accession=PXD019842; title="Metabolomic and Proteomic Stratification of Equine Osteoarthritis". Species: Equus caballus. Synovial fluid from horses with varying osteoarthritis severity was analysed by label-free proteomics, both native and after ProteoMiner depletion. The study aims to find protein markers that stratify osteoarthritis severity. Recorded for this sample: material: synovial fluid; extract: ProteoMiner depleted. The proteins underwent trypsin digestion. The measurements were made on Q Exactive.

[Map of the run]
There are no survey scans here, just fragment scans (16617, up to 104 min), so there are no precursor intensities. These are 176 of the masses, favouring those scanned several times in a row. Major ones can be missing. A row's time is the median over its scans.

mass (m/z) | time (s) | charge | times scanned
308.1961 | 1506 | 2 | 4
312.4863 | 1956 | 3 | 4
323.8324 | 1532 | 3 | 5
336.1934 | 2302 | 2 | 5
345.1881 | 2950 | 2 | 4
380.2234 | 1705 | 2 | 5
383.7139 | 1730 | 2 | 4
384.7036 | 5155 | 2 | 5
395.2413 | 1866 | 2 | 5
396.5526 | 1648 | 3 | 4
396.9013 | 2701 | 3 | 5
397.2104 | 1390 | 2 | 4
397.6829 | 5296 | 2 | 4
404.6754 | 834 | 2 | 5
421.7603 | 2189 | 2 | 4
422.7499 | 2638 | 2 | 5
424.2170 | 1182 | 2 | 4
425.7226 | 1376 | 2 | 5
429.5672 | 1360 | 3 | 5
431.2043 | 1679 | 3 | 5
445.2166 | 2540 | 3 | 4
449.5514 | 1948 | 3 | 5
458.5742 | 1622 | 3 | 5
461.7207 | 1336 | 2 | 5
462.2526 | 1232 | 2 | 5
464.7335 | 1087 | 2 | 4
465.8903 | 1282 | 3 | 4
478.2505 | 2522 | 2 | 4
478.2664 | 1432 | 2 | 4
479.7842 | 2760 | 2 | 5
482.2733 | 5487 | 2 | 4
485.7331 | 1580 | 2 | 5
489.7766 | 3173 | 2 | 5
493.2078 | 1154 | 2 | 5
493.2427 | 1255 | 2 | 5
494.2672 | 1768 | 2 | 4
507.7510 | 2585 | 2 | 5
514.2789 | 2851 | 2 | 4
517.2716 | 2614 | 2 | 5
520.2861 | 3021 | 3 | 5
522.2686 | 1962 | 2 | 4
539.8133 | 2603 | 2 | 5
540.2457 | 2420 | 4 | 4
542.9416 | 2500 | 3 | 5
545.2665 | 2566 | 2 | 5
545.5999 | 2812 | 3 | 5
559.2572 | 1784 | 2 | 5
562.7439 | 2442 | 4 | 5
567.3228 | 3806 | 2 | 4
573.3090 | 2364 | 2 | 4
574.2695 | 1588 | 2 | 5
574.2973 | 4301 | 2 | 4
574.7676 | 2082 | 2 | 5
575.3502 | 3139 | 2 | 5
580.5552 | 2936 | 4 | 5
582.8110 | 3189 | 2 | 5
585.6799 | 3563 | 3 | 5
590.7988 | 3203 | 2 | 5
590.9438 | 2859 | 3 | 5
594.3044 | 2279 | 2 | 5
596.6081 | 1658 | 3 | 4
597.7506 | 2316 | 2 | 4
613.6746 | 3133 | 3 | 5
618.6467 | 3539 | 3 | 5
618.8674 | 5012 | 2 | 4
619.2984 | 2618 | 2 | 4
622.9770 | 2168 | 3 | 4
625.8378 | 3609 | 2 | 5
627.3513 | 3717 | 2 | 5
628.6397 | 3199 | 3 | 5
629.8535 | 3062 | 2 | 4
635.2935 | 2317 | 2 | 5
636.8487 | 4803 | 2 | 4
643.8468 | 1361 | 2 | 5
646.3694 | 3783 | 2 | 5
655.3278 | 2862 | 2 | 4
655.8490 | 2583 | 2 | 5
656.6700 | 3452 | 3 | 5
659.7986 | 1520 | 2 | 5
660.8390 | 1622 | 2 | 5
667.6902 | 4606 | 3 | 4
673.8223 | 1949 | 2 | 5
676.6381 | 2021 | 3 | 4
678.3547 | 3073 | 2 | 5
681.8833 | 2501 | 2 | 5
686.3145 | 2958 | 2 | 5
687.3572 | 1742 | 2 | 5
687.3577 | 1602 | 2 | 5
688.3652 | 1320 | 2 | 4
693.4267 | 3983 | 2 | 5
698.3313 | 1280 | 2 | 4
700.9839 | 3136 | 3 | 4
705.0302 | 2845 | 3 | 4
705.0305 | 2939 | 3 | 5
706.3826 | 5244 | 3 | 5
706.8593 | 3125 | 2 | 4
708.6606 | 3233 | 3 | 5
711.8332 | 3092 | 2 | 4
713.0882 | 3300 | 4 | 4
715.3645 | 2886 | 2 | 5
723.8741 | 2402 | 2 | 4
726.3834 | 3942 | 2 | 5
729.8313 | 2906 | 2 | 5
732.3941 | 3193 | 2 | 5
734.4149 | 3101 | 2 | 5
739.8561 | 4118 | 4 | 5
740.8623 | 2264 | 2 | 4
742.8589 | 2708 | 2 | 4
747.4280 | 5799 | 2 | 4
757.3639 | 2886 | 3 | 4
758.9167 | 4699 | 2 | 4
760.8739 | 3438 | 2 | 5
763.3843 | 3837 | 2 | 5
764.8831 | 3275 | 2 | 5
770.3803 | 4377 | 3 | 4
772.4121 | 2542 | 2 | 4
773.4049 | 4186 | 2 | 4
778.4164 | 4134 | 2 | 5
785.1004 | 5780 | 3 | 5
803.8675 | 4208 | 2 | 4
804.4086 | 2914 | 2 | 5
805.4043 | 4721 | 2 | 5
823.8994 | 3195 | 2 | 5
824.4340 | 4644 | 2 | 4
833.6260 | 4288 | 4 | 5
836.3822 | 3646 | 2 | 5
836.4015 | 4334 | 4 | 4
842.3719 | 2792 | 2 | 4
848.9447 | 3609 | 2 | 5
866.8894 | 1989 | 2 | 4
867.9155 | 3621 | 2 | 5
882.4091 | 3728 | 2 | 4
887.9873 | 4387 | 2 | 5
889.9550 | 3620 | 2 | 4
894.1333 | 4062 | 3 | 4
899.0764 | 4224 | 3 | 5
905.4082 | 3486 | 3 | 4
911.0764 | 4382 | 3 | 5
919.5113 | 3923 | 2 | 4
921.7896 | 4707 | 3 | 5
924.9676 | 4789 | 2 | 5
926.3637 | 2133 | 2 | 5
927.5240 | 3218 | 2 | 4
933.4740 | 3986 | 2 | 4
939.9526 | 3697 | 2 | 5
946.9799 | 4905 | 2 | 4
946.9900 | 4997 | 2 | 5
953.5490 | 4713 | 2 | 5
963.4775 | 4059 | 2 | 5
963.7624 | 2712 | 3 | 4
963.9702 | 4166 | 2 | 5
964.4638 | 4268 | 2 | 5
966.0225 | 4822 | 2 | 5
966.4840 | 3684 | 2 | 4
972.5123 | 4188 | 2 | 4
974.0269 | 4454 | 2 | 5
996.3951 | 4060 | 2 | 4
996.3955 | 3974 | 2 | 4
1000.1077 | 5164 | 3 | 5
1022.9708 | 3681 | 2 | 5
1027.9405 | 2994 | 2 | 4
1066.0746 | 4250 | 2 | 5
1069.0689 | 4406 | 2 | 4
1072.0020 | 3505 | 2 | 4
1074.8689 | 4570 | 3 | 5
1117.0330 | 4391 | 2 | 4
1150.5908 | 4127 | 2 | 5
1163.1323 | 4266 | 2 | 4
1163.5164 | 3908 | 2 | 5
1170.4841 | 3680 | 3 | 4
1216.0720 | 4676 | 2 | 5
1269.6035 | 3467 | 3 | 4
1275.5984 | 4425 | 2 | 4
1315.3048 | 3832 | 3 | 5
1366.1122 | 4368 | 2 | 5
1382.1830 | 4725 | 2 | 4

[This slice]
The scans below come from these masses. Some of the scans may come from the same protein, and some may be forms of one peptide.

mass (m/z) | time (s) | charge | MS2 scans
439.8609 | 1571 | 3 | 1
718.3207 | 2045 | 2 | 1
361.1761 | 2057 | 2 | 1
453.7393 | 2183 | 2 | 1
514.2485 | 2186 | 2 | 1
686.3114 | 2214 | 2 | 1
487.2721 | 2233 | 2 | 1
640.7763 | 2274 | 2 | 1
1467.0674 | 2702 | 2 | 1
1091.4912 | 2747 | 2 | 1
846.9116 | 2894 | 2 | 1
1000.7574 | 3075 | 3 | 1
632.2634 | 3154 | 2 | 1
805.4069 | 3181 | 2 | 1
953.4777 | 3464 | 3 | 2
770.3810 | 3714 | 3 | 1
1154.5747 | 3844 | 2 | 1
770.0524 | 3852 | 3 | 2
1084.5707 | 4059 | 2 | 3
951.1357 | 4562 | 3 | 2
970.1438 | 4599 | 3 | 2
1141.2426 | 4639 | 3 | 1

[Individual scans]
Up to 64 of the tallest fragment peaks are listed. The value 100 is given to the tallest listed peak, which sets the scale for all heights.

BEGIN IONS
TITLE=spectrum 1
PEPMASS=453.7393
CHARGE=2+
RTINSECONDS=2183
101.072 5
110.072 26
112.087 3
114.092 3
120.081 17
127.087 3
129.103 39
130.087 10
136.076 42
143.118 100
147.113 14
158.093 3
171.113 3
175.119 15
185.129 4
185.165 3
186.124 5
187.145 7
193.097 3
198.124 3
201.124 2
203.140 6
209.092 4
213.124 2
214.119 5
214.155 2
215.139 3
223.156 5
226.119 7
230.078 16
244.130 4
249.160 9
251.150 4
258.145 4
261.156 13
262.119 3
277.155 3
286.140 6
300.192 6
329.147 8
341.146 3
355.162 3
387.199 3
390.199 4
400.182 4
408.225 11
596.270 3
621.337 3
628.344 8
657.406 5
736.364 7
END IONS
Matched peaks:
147.113,y1
261.156,y2
408.225,y3
621.337,y5
736.364,y6
171.113,b1
286.140,b2
400.182,b3
129.103,y1-H2O
130.087,y1-NH3
244.130,y2-NH3
143.118,a1
258.145,a2
186.124,int. NV-CO
214.119,int. NV
230.078,int. DN
262.119,int. FN
329.147,int. DNV
120.081,immonium F
Likeliest peptide: [+57.0215]-LDNVFNK, probability 0.90
From: BPI fold containing family A member 2 (BPIFA2, F7DU87)

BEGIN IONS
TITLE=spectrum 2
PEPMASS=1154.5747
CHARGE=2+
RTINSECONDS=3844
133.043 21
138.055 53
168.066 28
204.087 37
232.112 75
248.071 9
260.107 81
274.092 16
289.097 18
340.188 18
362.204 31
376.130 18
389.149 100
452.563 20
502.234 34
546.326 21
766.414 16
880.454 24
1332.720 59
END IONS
Matched peaks:
362.204,y3
546.326,y5
766.414,y7
880.454,y8
1332.720,y12
260.107,b2
389.149,b3
502.234,b4
133.043,a1
232.112,a2
248.071,int. SC[+57.0215]
289.097,int. C[+57.0215]Q
340.188,int. PEI
376.130,int. SC[+57.0215]Q
Likeliest peptide: C[+57.0215]VEISC[+57.0215]QVPEILNGYAISQK, probability 0.90
From: Complement factor H (CFH, F7E3H8)

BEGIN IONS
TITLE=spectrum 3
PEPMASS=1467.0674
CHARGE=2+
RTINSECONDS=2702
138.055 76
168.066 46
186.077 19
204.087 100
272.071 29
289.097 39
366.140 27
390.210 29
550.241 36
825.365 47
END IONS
Matched peaks:
390.210,y4
550.241,y5
825.365,y7
289.097,b2
272.071,b2-NH3
Likeliest peptide: QC[+57.0215]VPTEAC[+57.0215]EEVEDDC[+57.0215]GNDFQC[+57.0215]GTGR, probability 0.60; else something else, probability 0.40
From: Complement component C9 (C9, P48770), if the peptide is right

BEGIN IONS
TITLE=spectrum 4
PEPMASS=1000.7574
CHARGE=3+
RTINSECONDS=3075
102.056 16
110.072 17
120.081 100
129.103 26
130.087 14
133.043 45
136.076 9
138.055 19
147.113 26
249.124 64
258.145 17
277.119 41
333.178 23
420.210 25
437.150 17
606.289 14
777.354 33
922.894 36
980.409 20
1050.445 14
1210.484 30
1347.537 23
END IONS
Matched peaks:
147.113,y1
333.178,y3
420.210,y4
606.289,y5
777.354,y7
1050.445,y10
1210.484,y11
1347.537,y12
922.894,y17++
980.409,y18++
277.119,b2
437.150,b3
129.103,y1-H2O
130.087,y1-NH3
258.145,y2-H2O
249.124,a2
102.056,immonium E
110.072,immonium H
120.081,immonium F
133.043,immonium C(cam)
Likeliest peptide: FEC[+57.0215]SSGLM[+15.9949]LDGPTEIHC[+57.0215]SADGNWSGEK, probability 0.90
From: Complement factor H (CFH, F7E3H8)

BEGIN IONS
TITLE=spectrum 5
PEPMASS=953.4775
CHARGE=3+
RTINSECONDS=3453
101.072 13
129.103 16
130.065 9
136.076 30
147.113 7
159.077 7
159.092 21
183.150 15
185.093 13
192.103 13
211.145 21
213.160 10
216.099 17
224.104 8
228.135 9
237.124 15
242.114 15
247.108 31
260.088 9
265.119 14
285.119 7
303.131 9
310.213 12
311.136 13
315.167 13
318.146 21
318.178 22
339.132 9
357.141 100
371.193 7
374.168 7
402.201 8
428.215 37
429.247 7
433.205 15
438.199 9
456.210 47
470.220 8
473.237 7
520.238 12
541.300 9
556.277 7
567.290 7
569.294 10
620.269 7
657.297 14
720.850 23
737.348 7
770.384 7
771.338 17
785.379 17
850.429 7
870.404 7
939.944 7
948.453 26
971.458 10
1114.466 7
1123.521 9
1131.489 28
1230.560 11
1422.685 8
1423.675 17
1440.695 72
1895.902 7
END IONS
Matched peaks:
147.113,y1
318.178,y3
433.205,y4
520.238,y5
657.297,y6
771.338,y7
870.404,y8
971.458,y9
1131.489,y10
1230.560,y11
1440.695,y13
720.850,y13++
770.384,y14++
1895.902,y18
948.453,y18++
265.119,b2
737.348,b7
850.429,b8
129.103,y1-H2O
1114.466,y10-NH3
1422.685,y13-H2O
1423.675,y13-NH3
939.944,y18-NH3++
247.108,b2-H2O
318.146,b3-H2O
620.269,b6-H2O
237.124,a2
159.077,int. AS
183.150,int. LP-CO
185.093,int. PS
211.145,int. LP
213.160,int. VL
216.099,int. SQ
224.104,int. PSG-H2O
228.135,int. QV
242.114,int. PSG
260.088,int. SGD
285.119,int. SSQ-H2O
303.131,int. SSQ
310.213,int. VPL
315.167,int. SQV
357.141,int. PSGD
374.168,int. ASSQ
402.201,int. SSQV
456.210,int. PSGDV
101.072,immonium Q
136.076,immonium Y
Likeliest peptide: YTASSQVLLPSGDVPLVC[+57.0215]TVNHSN[+0.9840]GNK, probability 0.98
From: Ig mu chain C region (IGHM, A0A3Q2H908)

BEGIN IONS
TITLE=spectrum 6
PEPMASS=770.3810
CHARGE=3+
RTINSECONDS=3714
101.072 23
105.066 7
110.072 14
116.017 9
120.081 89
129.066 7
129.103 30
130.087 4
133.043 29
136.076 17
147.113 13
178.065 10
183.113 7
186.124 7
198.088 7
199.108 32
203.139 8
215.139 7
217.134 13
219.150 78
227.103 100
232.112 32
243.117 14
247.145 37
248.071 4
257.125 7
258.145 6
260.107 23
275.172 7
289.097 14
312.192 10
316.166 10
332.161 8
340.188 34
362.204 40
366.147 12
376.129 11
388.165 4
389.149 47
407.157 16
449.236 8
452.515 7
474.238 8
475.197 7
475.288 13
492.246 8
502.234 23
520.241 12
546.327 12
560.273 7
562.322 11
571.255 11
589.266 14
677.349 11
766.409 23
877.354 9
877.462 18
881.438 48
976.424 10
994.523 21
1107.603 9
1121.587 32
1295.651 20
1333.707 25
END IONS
Against scan 2, this peptide measures about 0.99 Da heavier. The peaks in common include scan 2's b2, b3, b4, y3, y5 and y7. Shifted by that mass: scan 2's y8 to 881.438, y12 to 1333.707.
Matched peaks:
147.113,y1
275.172,y2
362.204,y3
475.288,y4
546.327,y5
766.409,y7
881.438,y8
994.523,y9
1107.603,y10
1333.707,y12
260.107,b2
389.149,b3
502.234,b4
589.266,b5
877.354,b7
976.424,b8
129.103,y1-H2O
130.087,y1-NH3
258.145,y2-NH3
571.255,b5-H2O
133.043,a1
232.112,a2
474.238,a4
340.188,int. PEI
376.129,int. SC[+57.0215]Q
388.165,int. C[+57.0215]QV
407.157,int. N[+0.9840]GYA
475.197,int. SC[+57.0215]QV
101.072,immonium Q
136.076,immonium Y
Likeliest peptide: C[+57.0215]VEISC[+57.0215]QVPEILN[+0.9840]GYAISQK, probability 0.99
From: Complement factor H (CFH, F7E3H8)

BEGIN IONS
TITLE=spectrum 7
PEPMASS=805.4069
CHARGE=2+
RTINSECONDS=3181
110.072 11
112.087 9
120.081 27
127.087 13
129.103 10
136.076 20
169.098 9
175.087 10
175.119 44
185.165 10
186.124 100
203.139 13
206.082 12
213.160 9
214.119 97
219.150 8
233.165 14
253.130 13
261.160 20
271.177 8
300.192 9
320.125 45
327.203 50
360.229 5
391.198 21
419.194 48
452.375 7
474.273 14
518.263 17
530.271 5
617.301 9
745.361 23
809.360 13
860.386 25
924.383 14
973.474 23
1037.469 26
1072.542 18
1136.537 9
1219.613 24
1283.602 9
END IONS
Matched peaks:
175.119,y1
809.360,y8
924.383,y9
1037.469,y10
1136.537,y11
1283.602,y12
214.119,b2
327.203,b3
474.273,b4
530.271,y6-CH4SO
617.301,y7-CH4SO
745.361,y8-CH4SO
860.386,y9-CH4SO
973.474,y10-CH4SO
1072.542,y11-CH4SO
1219.613,y12-CH4SO
186.124,a2
185.165,int. VI-CO
213.160,int. VI
233.165,int. IF-CO
261.160,int. IF
360.229,int. VIF
112.087,immonium R-NH3
120.081,immonium F
Likeliest peptide: NVIFVIDQSGSM[+15.9949]AGR, probability 0.99
From: Inter-alpha-trypsin inhibitor heavy chain 4 (ITIH4, A0A3Q2H3F6)

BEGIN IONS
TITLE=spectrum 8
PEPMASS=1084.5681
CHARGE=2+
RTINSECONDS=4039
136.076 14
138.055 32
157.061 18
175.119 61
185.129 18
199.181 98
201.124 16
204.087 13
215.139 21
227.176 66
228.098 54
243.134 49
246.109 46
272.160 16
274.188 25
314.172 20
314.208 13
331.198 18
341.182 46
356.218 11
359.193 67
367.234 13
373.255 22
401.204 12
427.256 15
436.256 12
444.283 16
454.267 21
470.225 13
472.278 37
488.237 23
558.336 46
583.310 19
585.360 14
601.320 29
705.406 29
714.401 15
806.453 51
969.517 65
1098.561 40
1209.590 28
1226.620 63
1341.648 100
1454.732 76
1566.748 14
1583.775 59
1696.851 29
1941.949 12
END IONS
Matched peaks:
175.119,y1
274.188,y2
373.255,y3
558.336,y5
705.406,y6
806.453,y7
969.517,y8
1098.561,y9
1226.620,y10
1341.648,y11
1454.732,y12
1583.775,y13
1696.851,y14
1941.949,y17
227.176,b2
314.208,b3
472.278,b5
585.360,b6
714.401,b7
1209.590,y10-NH3
1566.748,y13-NH3
454.267,b5-H2O
199.181,a2
444.283,a5
185.129,int. AL
201.124,int. IS
215.139,int. LE-CO
228.098,int. SSA-H2O
243.134,int. LE
246.109,int. SSA
272.160,int. SAL
314.172,int. ALE
356.218,int. LEL
359.193,int. ISSA
401.204,int. SALE
427.256,int. ALEL
136.076,immonium Y
Likeliest peptide: LISSALELDQEYTFGQVVR, probability 0.99
From: Complement factor H (CFH, F7E3H8)

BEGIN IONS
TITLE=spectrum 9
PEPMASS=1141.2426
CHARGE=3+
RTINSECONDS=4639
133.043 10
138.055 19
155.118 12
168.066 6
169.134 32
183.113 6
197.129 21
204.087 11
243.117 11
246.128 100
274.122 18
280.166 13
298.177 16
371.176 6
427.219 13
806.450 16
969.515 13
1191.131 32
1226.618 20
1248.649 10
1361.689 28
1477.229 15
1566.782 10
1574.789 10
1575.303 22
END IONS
Relative to scan 8, this peptide measures about 1253.58 Da heavier. Shared peaks include scan 8's y7, y8 and y10.
Matched peaks:
806.450,y7
969.515,y8
1226.618,y10
1191.131,y21++
1248.649,y22++
1361.689,y24++
274.122,b2
371.176,b3
133.043,a1
246.128,a2
169.134,int. PV-CO
197.129,int. PV
280.166,int. PVT-H2O
298.177,int. PVT
427.219,int. PVTE
Likeliest peptide: C[+57.0215]LPVTEPEN[+0.9840]GRLISSALELDQEYTFGQVVR, probability 0.90
From: Complement factor H (CFH, F7E3H8)

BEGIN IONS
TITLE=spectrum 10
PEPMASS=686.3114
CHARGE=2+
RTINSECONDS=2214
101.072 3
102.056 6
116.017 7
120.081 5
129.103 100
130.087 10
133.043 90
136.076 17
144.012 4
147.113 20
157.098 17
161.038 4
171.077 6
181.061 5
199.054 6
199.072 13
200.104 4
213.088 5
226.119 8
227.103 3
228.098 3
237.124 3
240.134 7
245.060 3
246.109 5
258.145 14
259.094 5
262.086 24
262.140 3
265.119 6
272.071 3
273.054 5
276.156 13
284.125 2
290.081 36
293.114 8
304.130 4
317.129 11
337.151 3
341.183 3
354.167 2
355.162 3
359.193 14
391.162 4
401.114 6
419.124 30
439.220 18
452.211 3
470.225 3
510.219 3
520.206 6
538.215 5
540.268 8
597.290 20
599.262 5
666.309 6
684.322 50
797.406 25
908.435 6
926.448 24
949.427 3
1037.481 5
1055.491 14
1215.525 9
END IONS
Matched peaks:
147.113,y1
276.156,y2
439.220,y3
540.268,y4
597.290,y5
684.322,y6
797.406,y7
926.448,y8
1055.491,y9
1215.525,y10
157.098,b2
317.129,b3
130.087,y1-NH3
258.145,y2-H2O
666.309,y6-H2O
908.435,y8-H2O
1037.481,y9-H2O
599.262,y10-H2O++
129.103,a2
228.098,int. SGT-H2O
237.124,int. TY-CO
246.109,int. SGT
259.094,int. EE
262.086,int. C[+57.0215]E-CO
265.119,int. TY
272.071,int. C[+57.0215]E-H2O
290.081,int. C[+57.0215]E
293.114,int. YE
359.193,int. ISGT
401.114,int. C[+57.0215]EE-H2O
419.124,int. C[+57.0215]EE
102.056,immonium E
133.043,immonium C(cam)
136.076,immonium Y
Likeliest peptide: GVC[+57.0215]EEISGTYEK, probability 0.99
From: Protein AMBP (AMBP, A0A5F5PEG5)

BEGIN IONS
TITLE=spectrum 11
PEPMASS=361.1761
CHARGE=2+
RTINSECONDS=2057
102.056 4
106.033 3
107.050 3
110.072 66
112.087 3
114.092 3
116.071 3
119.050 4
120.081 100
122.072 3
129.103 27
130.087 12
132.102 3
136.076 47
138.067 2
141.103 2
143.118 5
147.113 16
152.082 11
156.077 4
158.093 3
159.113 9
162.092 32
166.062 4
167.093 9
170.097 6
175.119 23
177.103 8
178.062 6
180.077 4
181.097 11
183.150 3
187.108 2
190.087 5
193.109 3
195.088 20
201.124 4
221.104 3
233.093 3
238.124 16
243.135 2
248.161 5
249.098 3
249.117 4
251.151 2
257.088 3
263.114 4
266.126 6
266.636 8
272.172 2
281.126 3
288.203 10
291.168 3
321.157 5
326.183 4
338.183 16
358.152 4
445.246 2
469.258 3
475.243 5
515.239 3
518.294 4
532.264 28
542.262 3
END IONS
Matched peaks: no ion series assigned
Likeliest peptide: no peptide assigned

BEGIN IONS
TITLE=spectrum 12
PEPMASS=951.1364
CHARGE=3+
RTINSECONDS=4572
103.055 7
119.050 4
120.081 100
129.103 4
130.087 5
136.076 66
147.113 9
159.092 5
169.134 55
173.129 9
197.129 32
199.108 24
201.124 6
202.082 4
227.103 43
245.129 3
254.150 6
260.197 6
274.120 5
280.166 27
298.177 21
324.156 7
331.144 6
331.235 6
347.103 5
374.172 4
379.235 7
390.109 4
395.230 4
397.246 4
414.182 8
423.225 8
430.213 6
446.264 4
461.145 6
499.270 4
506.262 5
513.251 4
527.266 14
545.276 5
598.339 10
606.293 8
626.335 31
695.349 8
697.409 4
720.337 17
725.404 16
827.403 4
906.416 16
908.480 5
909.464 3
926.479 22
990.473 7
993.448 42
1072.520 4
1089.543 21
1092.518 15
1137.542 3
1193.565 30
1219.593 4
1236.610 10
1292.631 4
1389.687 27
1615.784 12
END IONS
Matched peaks:
147.113,y1
260.197,y2
331.235,y3
446.264,y4
606.293,y5
720.337,y6
906.416,y7
993.448,y8
1092.518,y9
1193.565,y10
1292.631,y11
1389.687,y12
695.349,y12++
1615.784,y14
197.129,b2
513.251,b5
626.335,b6
725.404,b7
926.479,b9
1089.543,b10
1236.610,b11
129.103,y1-H2O
130.087,y1-NH3
1072.520,b10-NH3
1219.593,b11-NH3
169.134,a2
598.339,a6
697.409,a7
173.129,int. VT-CO
199.108,int. PE-CO
201.124,int. VT
202.082,int. SN
227.103,int. PE
245.129,int. FP
254.150,int. PVG
274.120,int. C[+57.0215]L
280.166,int. PVT-H2O
298.177,int. PVT
324.156,int. PEP
331.144,int. GC[+57.0215]L
347.103,int. C[+57.0215]DA
374.172,int. FPE
390.109,int. NC[+57.0215]D
397.246,int. PVTV
414.182,int. PVGC[+57.0215]
423.225,int. PEPV
430.213,int. VGC[+57.0215]L
461.145,int. NC[+57.0215]DA
527.266,int. PVGC[+57.0215]L
120.081,immonium F
136.076,immonium Y
159.092,immonium W
Likeliest peptide: VPVGC[+57.0215]LVSNYFPEPVTVSWNC[+57.0215]DALK, probability 0.99
From: Immunoglobulin heavy constant mu (IGHM, H9GZQ9)

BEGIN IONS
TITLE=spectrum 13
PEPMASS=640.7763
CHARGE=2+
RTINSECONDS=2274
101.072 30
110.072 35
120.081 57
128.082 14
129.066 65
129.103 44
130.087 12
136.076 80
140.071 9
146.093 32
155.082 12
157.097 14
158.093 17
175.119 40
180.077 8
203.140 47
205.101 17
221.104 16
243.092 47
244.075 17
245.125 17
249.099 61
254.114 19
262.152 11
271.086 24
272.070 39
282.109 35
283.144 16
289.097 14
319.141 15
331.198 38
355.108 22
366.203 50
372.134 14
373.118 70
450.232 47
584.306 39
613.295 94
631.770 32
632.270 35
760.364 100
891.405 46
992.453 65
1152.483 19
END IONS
Matched peaks:
175.119,y1
262.152,y2
450.232,y4
613.295,y5
760.364,y6
891.405,y7
992.453,y8
1152.483,y9
289.097,b2
158.093,y1-NH3
245.125,y2-NH3
271.086,b2-H2O
272.070,b2-NH3
372.134,b3-H2O
373.118,b3-NH3
101.072,a1
631.770,p-H2O++
120.081,immonium F
136.076,immonium Y
632.270,p-H2O++ M+1
Likeliest peptide: QC[+57.0215]TMFYSTSR, probability 0.99
From: Complement C5 (C5, A0A9L0RMF3)

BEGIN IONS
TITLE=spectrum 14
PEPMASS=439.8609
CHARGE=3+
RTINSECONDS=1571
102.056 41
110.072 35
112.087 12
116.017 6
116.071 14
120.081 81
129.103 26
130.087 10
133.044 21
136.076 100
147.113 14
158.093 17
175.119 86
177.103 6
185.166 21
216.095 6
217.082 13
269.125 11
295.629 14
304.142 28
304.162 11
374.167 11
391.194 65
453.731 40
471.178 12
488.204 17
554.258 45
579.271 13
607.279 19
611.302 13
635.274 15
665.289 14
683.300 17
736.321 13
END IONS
Matched peaks:
175.119,y1
304.162,y2
391.194,y3
554.258,y4
683.300,y5
579.271,y9++
216.095,b3++
488.204,b4
635.274,b5
158.093,y1-NH3
374.167,y3-NH3
665.289,y5-H2O
471.178,b4-NH3
133.044,a1
607.279,a5
217.082,int. SE
102.056,immonium E
112.087,immonium R-NH3
120.081,immonium F
136.076,immonium Y
Likeliest peptide: C[+57.0215]NRGFEYSER, probability 0.99
From: Complement factor H (CFH, F7E3H8)

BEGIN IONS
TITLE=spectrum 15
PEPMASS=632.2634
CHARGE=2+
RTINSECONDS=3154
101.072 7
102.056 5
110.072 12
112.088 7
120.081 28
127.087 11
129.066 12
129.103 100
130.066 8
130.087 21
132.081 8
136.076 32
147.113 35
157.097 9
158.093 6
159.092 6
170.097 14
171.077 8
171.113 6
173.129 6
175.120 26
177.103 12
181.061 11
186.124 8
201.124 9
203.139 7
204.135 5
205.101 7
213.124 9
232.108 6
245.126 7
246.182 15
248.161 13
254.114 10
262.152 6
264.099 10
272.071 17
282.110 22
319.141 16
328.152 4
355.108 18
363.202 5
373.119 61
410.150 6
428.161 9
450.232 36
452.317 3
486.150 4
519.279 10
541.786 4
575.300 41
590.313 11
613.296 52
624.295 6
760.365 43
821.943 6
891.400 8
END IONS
Relative to scan 13, this peptide measures about 17.03 Da lighter. The peaks in common include scan 13's y1, y2, y4, y5, y6 and y7. Moved by the same mass: that scan's b2 to 272.071.
Matched peaks:
175.120,y1
262.152,y2
363.202,y3
450.232,y4
613.296,y5
760.365,y6
891.400,y7
272.071,b2
373.119,b3
158.093,y1-NH3
245.126,y2-NH3
355.108,b3-H2O
486.150,b4-H2O
101.072,immonium Q
112.088,immonium R-NH3
120.081,immonium F
136.076,immonium Y
Likeliest peptide: [-17.0265]-QC[+57.0215]TMFYSTSR, probability 0.99
From: Complement C5 (C5, A0A9L0RMF3)

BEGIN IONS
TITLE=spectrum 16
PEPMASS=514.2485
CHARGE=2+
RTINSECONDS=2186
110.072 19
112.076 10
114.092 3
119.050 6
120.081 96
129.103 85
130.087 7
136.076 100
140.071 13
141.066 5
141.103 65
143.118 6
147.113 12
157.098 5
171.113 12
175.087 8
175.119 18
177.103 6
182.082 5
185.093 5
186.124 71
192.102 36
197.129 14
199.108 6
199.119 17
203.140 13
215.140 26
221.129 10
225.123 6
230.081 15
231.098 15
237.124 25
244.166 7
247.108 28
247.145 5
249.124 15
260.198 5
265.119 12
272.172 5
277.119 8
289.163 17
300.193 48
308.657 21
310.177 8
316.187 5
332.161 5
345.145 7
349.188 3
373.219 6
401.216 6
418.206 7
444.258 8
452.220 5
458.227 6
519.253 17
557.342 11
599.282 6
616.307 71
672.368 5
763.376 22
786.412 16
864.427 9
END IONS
Matched peaks:
175.119,y1
289.163,y2
418.206,y3
519.253,y4
616.307,y5
308.657,y5++
763.376,y6
864.427,y7
265.119,b2
599.282,y5-NH3
247.108,b2-H2O
237.124,a2
120.081,immonium F
136.076,immonium Y
Likeliest peptide: YTFPTENR, probability 0.99
From: Guanine deaminase (GDA, A0A9L0RZV4)

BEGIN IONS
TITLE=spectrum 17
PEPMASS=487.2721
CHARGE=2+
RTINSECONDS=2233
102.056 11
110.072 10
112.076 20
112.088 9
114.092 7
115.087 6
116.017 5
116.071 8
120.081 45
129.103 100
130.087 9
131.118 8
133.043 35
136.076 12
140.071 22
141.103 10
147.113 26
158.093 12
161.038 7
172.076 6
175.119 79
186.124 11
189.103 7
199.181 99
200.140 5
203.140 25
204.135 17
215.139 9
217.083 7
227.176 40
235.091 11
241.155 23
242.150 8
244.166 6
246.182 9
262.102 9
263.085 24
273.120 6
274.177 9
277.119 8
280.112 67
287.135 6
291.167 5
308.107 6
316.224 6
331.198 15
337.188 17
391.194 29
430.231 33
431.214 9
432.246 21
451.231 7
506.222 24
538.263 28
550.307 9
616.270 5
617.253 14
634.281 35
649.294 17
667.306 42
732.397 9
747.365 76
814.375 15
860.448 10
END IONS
Matched peaks:
175.119,y1
391.194,y3
506.222,y4
634.281,y5
747.365,y6
860.448,y7
227.176,b2
158.093,y1-NH3
273.120,y2-NH3
616.270,y5-H2O
617.253,y5-NH3
199.181,a2
112.088,immonium R-NH3
Likeliest peptide: LLLQDTDR, probability 0.99
From: Inter-alpha-trypsin inhibitor heavy chain 4 (ITIH4, A0A3Q2H3F6)
Likely co-fragmented peptide: C[+57.0215]FESFER, 2+, precursor 487.71. Ions: b2 308.107, y3 451.231, y4 538.263, y5 667.306, y6 814.375

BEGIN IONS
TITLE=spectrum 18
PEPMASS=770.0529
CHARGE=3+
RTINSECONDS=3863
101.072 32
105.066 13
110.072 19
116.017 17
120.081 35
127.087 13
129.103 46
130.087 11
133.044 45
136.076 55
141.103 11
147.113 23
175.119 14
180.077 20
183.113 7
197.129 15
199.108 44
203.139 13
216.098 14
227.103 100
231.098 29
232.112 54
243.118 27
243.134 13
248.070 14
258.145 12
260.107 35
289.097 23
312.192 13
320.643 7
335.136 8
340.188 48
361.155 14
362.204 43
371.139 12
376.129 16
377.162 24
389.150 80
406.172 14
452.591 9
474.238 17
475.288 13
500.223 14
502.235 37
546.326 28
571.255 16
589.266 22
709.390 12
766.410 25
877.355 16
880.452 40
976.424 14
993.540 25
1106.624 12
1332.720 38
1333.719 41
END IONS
Same neutral mass as scan 2, at another charge and at about the same time. Recurring here: that scan's b2, b3, b4, y3, y5, y7, y8 and y12.
Matched peaks:
147.113,y1
362.204,y3
475.288,y4
546.326,y5
709.390,y6
766.410,y7
880.452,y8
993.540,y9
1106.624,y10
1332.720,y12
260.107,b2
389.150,b3
502.235,b4
589.266,b5
877.355,b7
976.424,b8
129.103,y1-H2O
130.087,y1-NH3
258.145,y2-NH3
371.139,b3-H2O
571.255,b5-H2O
133.044,a1
232.112,a2
361.155,a3
474.238,a4
197.129,int. VP
199.108,int. PE-CO
216.098,int. SQ
227.103,int. PE
243.134,int. EI
248.070,int. SC[+57.0215]
289.097,int. C[+57.0215]Q
335.136,int. NGY
340.188,int. PEI
376.129,int. SC[+57.0215]Q
406.172,int. NGYA
101.072,immonium Q
136.076,immonium Y
1333.719,y12 M+1
Likeliest peptide: C[+57.0215]VEISC[+57.0215]QVPEILNGYAISQK, probability 0.99
From: Complement factor H (CFH, F7E3H8)

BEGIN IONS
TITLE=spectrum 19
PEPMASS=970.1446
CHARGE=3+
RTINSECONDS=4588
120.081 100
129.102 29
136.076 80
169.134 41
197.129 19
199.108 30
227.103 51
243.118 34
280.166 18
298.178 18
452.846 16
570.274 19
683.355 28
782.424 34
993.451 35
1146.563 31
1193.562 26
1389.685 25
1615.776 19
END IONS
Matched peaks:
993.451,y8
1193.562,y10
1389.685,y12
1615.776,y14
570.274,b5
683.355,b6
782.424,b7
1146.563,b10
129.102,a1
169.134,int. PV-CO
197.129,int. PV
199.108,int. PE-CO
227.103,int. PE
280.166,int. PVT-H2O
298.178,int. PVT
120.081,immonium F
136.076,immonium Y
Likeliest peptide: [+57.0215]-VPVGC[+57.0215]LVSNYFPEPVTVSWNC[+57.0215]DALK, probability 0.25; else something else, probability 0.75
From: Immunoglobulin heavy constant mu (IGHM, H9GZQ9), if the peptide is right

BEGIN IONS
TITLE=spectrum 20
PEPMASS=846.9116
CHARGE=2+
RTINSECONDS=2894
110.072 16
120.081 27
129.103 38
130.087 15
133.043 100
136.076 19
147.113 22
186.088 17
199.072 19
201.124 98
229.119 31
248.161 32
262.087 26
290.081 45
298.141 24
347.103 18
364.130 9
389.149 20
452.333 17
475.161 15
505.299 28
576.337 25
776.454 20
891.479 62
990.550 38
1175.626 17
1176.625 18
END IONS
Matched peaks:
147.113,y1
248.161,y2
505.299,y5
576.337,y6
776.454,y8
891.479,y9
990.550,y10
1175.626,y12
229.119,b2
389.149,b3
129.103,y1-H2O
130.087,y1-NH3
201.124,a2
186.088,int. GQ
262.087,int. C[+57.0215]E-CO
290.081,int. C[+57.0215]E
347.103,int. C[+57.0215]EG
475.161,int. C[+57.0215]EGQ
133.043,immonium C(cam)
1176.625,y12 M+1
Likeliest peptide: DIC[+57.0215]EGQVN[+0.9840]SLAGSITK, probability 0.99
From: a variant or close relative of Complement C3 (C3, A0A9L0RG95)

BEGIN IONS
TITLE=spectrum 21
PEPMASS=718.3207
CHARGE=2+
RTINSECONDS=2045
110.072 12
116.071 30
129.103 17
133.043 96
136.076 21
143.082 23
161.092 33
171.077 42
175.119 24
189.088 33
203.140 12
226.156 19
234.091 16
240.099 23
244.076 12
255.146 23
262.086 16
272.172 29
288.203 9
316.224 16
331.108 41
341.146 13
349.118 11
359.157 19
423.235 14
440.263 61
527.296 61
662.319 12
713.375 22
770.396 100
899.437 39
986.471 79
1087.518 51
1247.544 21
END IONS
Matched peaks:
175.119,y1
272.172,y2
440.263,y4
527.296,y5
713.375,y6
770.396,y7
899.437,y8
986.471,y9
1087.518,y10
1247.544,y11
189.088,b2
349.118,b3
255.146,y2-NH3
423.235,y4-NH3
171.077,b2-H2O
331.108,b3-H2O
161.092,a2
234.091,int. TC[+57.0215]-CO
244.076,int. TC[+57.0215]-H2O
262.086,int. TC[+57.0215]
133.043,immonium C(cam)
Likeliest peptide: STC[+57.0215]TSEGWSPAPR, probability 0.99
From: Coagulation factor XIII B chain (F13B, A0A9L0S2P1)

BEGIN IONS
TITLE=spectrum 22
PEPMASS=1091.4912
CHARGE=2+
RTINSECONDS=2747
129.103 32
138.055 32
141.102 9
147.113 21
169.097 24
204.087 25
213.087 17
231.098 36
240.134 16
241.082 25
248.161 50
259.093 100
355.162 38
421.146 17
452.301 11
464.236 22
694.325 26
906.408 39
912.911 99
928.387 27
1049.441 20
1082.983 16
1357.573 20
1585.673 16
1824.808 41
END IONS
Matched peaks:
147.113,y1
248.161,y2
464.236,y4
694.325,y6
906.408,y8
1357.573,y12
1585.673,y14
1824.808,y17
912.911,y17++
259.093,b2
1049.441,b10
129.103,y1-H2O
241.082,b2-H2O
231.098,a2
1082.983,p-NH3++
141.102,int. PA-CO
169.097,int. PA
213.087,int. PD
240.134,int. PAA
355.162,int. PAAD
Likeliest peptide: EEVPAADLSDQVPDTESETK plus a sodium ion in place of a proton (+21.982 Da), site not determined, probability 0.90
From: Complement C3 (C3, A0A9L0RG95)

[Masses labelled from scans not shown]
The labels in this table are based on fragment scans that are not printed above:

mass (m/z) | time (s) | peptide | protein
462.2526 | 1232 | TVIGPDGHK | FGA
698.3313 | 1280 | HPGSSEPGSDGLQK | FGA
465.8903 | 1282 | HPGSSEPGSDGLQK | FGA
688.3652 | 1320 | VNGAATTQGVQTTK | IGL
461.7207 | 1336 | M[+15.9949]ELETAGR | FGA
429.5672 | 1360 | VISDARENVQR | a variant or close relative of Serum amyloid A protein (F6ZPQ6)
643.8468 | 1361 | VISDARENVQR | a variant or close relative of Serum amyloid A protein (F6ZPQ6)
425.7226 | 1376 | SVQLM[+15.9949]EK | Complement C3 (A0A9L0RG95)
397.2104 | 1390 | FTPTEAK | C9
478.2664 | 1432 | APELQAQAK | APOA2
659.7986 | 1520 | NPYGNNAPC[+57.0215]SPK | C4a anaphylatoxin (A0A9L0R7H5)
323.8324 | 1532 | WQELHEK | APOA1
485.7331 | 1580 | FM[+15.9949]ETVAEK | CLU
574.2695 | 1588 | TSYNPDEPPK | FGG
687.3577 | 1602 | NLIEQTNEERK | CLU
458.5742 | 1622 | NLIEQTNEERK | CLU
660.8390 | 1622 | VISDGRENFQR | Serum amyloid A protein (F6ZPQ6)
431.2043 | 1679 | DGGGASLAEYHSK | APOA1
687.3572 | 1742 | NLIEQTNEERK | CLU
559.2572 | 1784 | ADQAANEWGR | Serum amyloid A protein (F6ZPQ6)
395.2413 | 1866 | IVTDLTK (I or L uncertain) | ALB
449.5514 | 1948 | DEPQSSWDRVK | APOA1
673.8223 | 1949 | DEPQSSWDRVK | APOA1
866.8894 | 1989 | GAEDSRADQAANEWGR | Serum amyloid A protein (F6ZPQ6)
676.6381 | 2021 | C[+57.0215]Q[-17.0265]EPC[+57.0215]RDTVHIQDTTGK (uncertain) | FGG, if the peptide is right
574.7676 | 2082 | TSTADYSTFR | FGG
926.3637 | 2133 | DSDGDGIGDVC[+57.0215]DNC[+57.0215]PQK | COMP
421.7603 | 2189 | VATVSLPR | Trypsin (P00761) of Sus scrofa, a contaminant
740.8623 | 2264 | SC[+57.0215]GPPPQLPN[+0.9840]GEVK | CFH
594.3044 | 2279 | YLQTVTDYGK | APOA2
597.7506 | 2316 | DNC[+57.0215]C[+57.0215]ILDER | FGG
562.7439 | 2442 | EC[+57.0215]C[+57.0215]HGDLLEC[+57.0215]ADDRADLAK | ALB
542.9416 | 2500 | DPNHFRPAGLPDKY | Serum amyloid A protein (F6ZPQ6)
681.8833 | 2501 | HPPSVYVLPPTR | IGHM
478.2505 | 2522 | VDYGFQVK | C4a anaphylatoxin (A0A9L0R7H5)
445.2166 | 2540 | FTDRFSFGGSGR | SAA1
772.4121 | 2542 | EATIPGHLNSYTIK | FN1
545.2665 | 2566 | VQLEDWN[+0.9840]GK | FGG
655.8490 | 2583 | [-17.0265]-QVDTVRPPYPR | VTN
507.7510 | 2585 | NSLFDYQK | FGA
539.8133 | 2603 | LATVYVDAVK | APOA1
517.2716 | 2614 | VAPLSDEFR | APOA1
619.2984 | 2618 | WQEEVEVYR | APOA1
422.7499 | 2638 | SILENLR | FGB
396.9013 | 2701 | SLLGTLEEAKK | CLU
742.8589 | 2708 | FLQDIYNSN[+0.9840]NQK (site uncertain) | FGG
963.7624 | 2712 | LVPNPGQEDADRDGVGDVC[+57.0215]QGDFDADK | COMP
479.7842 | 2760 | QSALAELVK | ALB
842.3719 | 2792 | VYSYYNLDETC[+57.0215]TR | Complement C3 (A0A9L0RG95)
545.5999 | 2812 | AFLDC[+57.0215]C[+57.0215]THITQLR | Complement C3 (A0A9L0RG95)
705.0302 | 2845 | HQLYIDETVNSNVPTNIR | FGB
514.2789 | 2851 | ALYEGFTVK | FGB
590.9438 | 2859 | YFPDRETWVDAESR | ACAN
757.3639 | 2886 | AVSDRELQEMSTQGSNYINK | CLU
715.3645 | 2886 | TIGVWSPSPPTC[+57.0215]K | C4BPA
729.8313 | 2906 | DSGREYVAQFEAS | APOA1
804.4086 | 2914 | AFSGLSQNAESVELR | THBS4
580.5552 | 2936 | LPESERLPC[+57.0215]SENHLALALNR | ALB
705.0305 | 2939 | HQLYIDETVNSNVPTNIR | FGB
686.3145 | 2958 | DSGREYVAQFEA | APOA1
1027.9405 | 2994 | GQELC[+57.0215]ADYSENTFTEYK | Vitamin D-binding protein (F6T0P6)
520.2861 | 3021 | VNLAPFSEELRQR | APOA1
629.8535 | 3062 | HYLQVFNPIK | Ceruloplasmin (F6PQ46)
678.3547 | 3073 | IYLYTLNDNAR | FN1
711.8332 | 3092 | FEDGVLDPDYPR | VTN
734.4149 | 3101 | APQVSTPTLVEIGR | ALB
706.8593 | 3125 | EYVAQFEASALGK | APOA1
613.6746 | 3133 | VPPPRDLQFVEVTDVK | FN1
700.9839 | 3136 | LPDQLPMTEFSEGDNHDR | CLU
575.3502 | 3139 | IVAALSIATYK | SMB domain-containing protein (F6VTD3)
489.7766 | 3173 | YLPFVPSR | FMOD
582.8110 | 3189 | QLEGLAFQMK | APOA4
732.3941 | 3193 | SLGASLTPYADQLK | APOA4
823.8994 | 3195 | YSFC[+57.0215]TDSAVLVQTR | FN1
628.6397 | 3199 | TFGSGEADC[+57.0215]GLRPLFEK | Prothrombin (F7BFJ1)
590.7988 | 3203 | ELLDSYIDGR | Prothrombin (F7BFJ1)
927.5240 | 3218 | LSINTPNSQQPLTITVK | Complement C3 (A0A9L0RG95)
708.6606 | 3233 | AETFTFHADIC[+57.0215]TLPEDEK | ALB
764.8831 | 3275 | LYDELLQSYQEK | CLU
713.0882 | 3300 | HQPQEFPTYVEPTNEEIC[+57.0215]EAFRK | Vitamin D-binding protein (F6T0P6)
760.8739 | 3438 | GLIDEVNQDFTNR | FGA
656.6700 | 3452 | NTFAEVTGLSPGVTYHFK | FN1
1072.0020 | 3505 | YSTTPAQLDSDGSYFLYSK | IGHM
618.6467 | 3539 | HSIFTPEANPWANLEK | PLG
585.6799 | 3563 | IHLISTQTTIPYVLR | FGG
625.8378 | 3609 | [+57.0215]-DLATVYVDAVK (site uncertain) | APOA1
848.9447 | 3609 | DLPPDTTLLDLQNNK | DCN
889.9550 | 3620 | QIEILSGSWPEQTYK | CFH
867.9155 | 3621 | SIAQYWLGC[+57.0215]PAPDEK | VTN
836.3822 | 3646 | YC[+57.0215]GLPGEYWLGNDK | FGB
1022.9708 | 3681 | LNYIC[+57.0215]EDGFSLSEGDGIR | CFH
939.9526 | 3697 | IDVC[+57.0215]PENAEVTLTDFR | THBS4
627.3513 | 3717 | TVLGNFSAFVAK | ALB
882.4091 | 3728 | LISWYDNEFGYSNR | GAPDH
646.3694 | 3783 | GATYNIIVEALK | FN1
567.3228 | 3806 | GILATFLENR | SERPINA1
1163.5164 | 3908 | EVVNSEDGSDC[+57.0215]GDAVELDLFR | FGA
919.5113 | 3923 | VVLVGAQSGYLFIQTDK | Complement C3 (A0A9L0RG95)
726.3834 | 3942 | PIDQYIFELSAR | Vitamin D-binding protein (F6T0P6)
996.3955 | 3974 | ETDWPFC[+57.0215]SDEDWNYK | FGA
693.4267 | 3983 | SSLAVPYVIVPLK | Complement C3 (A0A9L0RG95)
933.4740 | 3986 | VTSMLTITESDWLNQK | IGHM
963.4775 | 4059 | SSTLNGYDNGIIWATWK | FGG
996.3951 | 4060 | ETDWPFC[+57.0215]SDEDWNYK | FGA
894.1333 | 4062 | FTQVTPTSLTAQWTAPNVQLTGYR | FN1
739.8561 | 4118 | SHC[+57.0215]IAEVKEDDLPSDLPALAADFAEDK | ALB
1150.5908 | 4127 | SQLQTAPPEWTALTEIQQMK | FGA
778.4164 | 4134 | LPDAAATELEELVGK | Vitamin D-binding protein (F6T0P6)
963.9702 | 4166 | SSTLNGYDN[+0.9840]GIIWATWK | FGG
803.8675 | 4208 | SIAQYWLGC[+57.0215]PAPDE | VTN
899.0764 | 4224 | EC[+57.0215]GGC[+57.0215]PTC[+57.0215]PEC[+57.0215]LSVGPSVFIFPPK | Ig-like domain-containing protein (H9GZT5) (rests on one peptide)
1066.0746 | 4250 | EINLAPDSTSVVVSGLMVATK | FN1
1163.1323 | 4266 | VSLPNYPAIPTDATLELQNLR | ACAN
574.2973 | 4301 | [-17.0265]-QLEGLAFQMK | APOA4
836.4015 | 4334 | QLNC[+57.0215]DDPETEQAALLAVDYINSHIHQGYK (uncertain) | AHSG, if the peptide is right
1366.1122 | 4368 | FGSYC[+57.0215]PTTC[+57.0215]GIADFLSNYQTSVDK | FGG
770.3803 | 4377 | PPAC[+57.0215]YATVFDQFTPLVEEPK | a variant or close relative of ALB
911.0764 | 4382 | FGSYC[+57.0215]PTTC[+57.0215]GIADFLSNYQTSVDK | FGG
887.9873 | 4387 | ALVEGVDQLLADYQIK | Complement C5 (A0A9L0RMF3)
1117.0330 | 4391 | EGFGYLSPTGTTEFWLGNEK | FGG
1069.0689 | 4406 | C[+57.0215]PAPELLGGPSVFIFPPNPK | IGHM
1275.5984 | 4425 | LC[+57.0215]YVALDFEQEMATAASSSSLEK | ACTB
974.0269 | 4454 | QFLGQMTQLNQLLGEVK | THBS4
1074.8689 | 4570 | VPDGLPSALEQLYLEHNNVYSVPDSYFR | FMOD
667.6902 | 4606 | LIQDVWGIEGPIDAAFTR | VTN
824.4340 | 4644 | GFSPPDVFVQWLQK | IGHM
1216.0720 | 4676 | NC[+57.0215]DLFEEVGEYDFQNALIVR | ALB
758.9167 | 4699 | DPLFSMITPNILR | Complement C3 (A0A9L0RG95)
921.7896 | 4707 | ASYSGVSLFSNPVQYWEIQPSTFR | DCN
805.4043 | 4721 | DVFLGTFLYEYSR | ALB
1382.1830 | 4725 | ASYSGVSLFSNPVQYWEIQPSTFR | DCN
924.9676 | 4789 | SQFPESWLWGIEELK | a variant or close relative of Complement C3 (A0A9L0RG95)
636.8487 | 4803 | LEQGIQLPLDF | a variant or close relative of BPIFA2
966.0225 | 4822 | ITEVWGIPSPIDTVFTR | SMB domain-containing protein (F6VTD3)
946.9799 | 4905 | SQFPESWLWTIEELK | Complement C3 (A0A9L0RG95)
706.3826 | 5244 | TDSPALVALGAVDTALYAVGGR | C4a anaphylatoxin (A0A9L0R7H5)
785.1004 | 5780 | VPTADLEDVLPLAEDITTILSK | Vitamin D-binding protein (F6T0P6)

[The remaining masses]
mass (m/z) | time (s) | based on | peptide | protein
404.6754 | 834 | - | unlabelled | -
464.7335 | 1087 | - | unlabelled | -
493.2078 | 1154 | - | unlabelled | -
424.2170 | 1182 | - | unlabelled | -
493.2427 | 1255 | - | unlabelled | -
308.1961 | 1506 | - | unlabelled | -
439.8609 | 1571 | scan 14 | C[+57.0215]NRGFEYSER | CFH
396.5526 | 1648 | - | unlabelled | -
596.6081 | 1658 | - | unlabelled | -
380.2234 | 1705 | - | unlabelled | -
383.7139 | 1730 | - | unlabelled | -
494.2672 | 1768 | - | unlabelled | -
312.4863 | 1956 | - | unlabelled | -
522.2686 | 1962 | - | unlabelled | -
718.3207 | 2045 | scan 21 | STC[+57.0215]TSEGWSPAPR | F13B
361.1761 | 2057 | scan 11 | unlabelled | -
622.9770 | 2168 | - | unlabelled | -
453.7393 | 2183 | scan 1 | [+57.0215]-LDNVFNK | BPIFA2
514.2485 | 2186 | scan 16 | YTFPTENR | GDA
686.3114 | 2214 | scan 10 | GVC[+57.0215]EEISGTYEK | AMBP
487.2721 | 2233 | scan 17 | LLLQDTDR | ITIH4
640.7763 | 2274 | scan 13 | QC[+57.0215]TMFYSTSR | Complement C5 (A0A9L0RMF3)
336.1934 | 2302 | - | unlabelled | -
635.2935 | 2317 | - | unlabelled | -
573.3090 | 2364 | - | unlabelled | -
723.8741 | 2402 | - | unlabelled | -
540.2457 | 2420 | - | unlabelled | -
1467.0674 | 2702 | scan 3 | QC[+57.0215]VPTEAC[+57.0215]EEVEDDC[+57.0215]GNDFQC[+57.0215]GTGR (uncertain) | C9, if the peptide is right
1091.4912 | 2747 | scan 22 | EEVPAADLSDQVPDTESETK, carrying a sodium ion in place of a proton (+21.982 Da) at an undetermined site | Complement C3 (A0A9L0RG95)
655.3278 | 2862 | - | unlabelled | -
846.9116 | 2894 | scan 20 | DIC[+57.0215]EGQVN[+0.9840]SLAGSITK | a variant or close relative of Complement C3 (A0A9L0RG95)
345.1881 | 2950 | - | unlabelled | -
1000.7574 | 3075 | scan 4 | FEC[+57.0215]SSGLM[+15.9949]LDGPTEIHC[+57.0215]SADGNWSGEK | CFH
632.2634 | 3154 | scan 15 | [-17.0265]-QC[+57.0215]TMFYSTSR | Complement C5 (A0A9L0RMF3)
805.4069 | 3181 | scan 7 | NVIFVIDQSGSM[+15.9949]AGR | ITIH4
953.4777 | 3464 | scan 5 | YTASSQVLLPSGDVPLVC[+57.0215]TVNHSN[+0.9840]GNK | IGHM
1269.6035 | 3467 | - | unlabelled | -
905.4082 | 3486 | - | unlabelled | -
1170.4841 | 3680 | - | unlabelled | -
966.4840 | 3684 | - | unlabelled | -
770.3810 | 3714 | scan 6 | C[+57.0215]VEISC[+57.0215]QVPEILN[+0.9840]GYAISQK | CFH
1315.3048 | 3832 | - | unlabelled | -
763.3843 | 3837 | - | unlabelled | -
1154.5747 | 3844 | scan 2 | C[+57.0215]VEISC[+57.0215]QVPEILNGYAISQK | CFH
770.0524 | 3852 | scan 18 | C[+57.0215]VEISC[+57.0215]QVPEILNGYAISQK | CFH
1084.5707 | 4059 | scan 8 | LISSALELDQEYTFGQVVR | CFH
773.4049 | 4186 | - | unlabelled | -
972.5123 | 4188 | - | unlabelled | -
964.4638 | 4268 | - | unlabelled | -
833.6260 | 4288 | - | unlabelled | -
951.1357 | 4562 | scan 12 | VPVGC[+57.0215]LVSNYFPEPVTVSWNC[+57.0215]DALK | IGHM
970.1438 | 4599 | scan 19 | [+57.0215]-VPVGC[+57.0215]LVSNYFPEPVTVSWNC[+57.0215]DALK (only a guess) | IGHM, if the peptide is right
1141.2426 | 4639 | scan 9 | C[+57.0215]LPVTEPEN[+0.9840]GRLISSALELDQEYTFGQVVR | CFH
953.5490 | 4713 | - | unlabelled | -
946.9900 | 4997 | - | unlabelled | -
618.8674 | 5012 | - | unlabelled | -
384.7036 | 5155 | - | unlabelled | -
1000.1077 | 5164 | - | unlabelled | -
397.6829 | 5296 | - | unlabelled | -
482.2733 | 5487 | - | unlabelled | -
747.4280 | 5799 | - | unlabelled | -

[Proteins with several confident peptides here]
- Scans 2, 4, 6, 8, 9, 14 and 18: 5 peptides of Complement factor H (CFH, F7E3H8). These scans cover residues 154-210, 213-232 and 245-254 of its 1192 residues.
- Scans 7 and 17: 2 peptides of Inter-alpha-trypsin inhibitor heavy chain 4 (ITIH4, A0A3Q2H3F6). These scans cover residues 350-364 and 913-920 of its 984 residues.
- Scans 20 and 22: 2 peptides of Complement C3 (C3, A0A9L0RG95) or of its close relatives.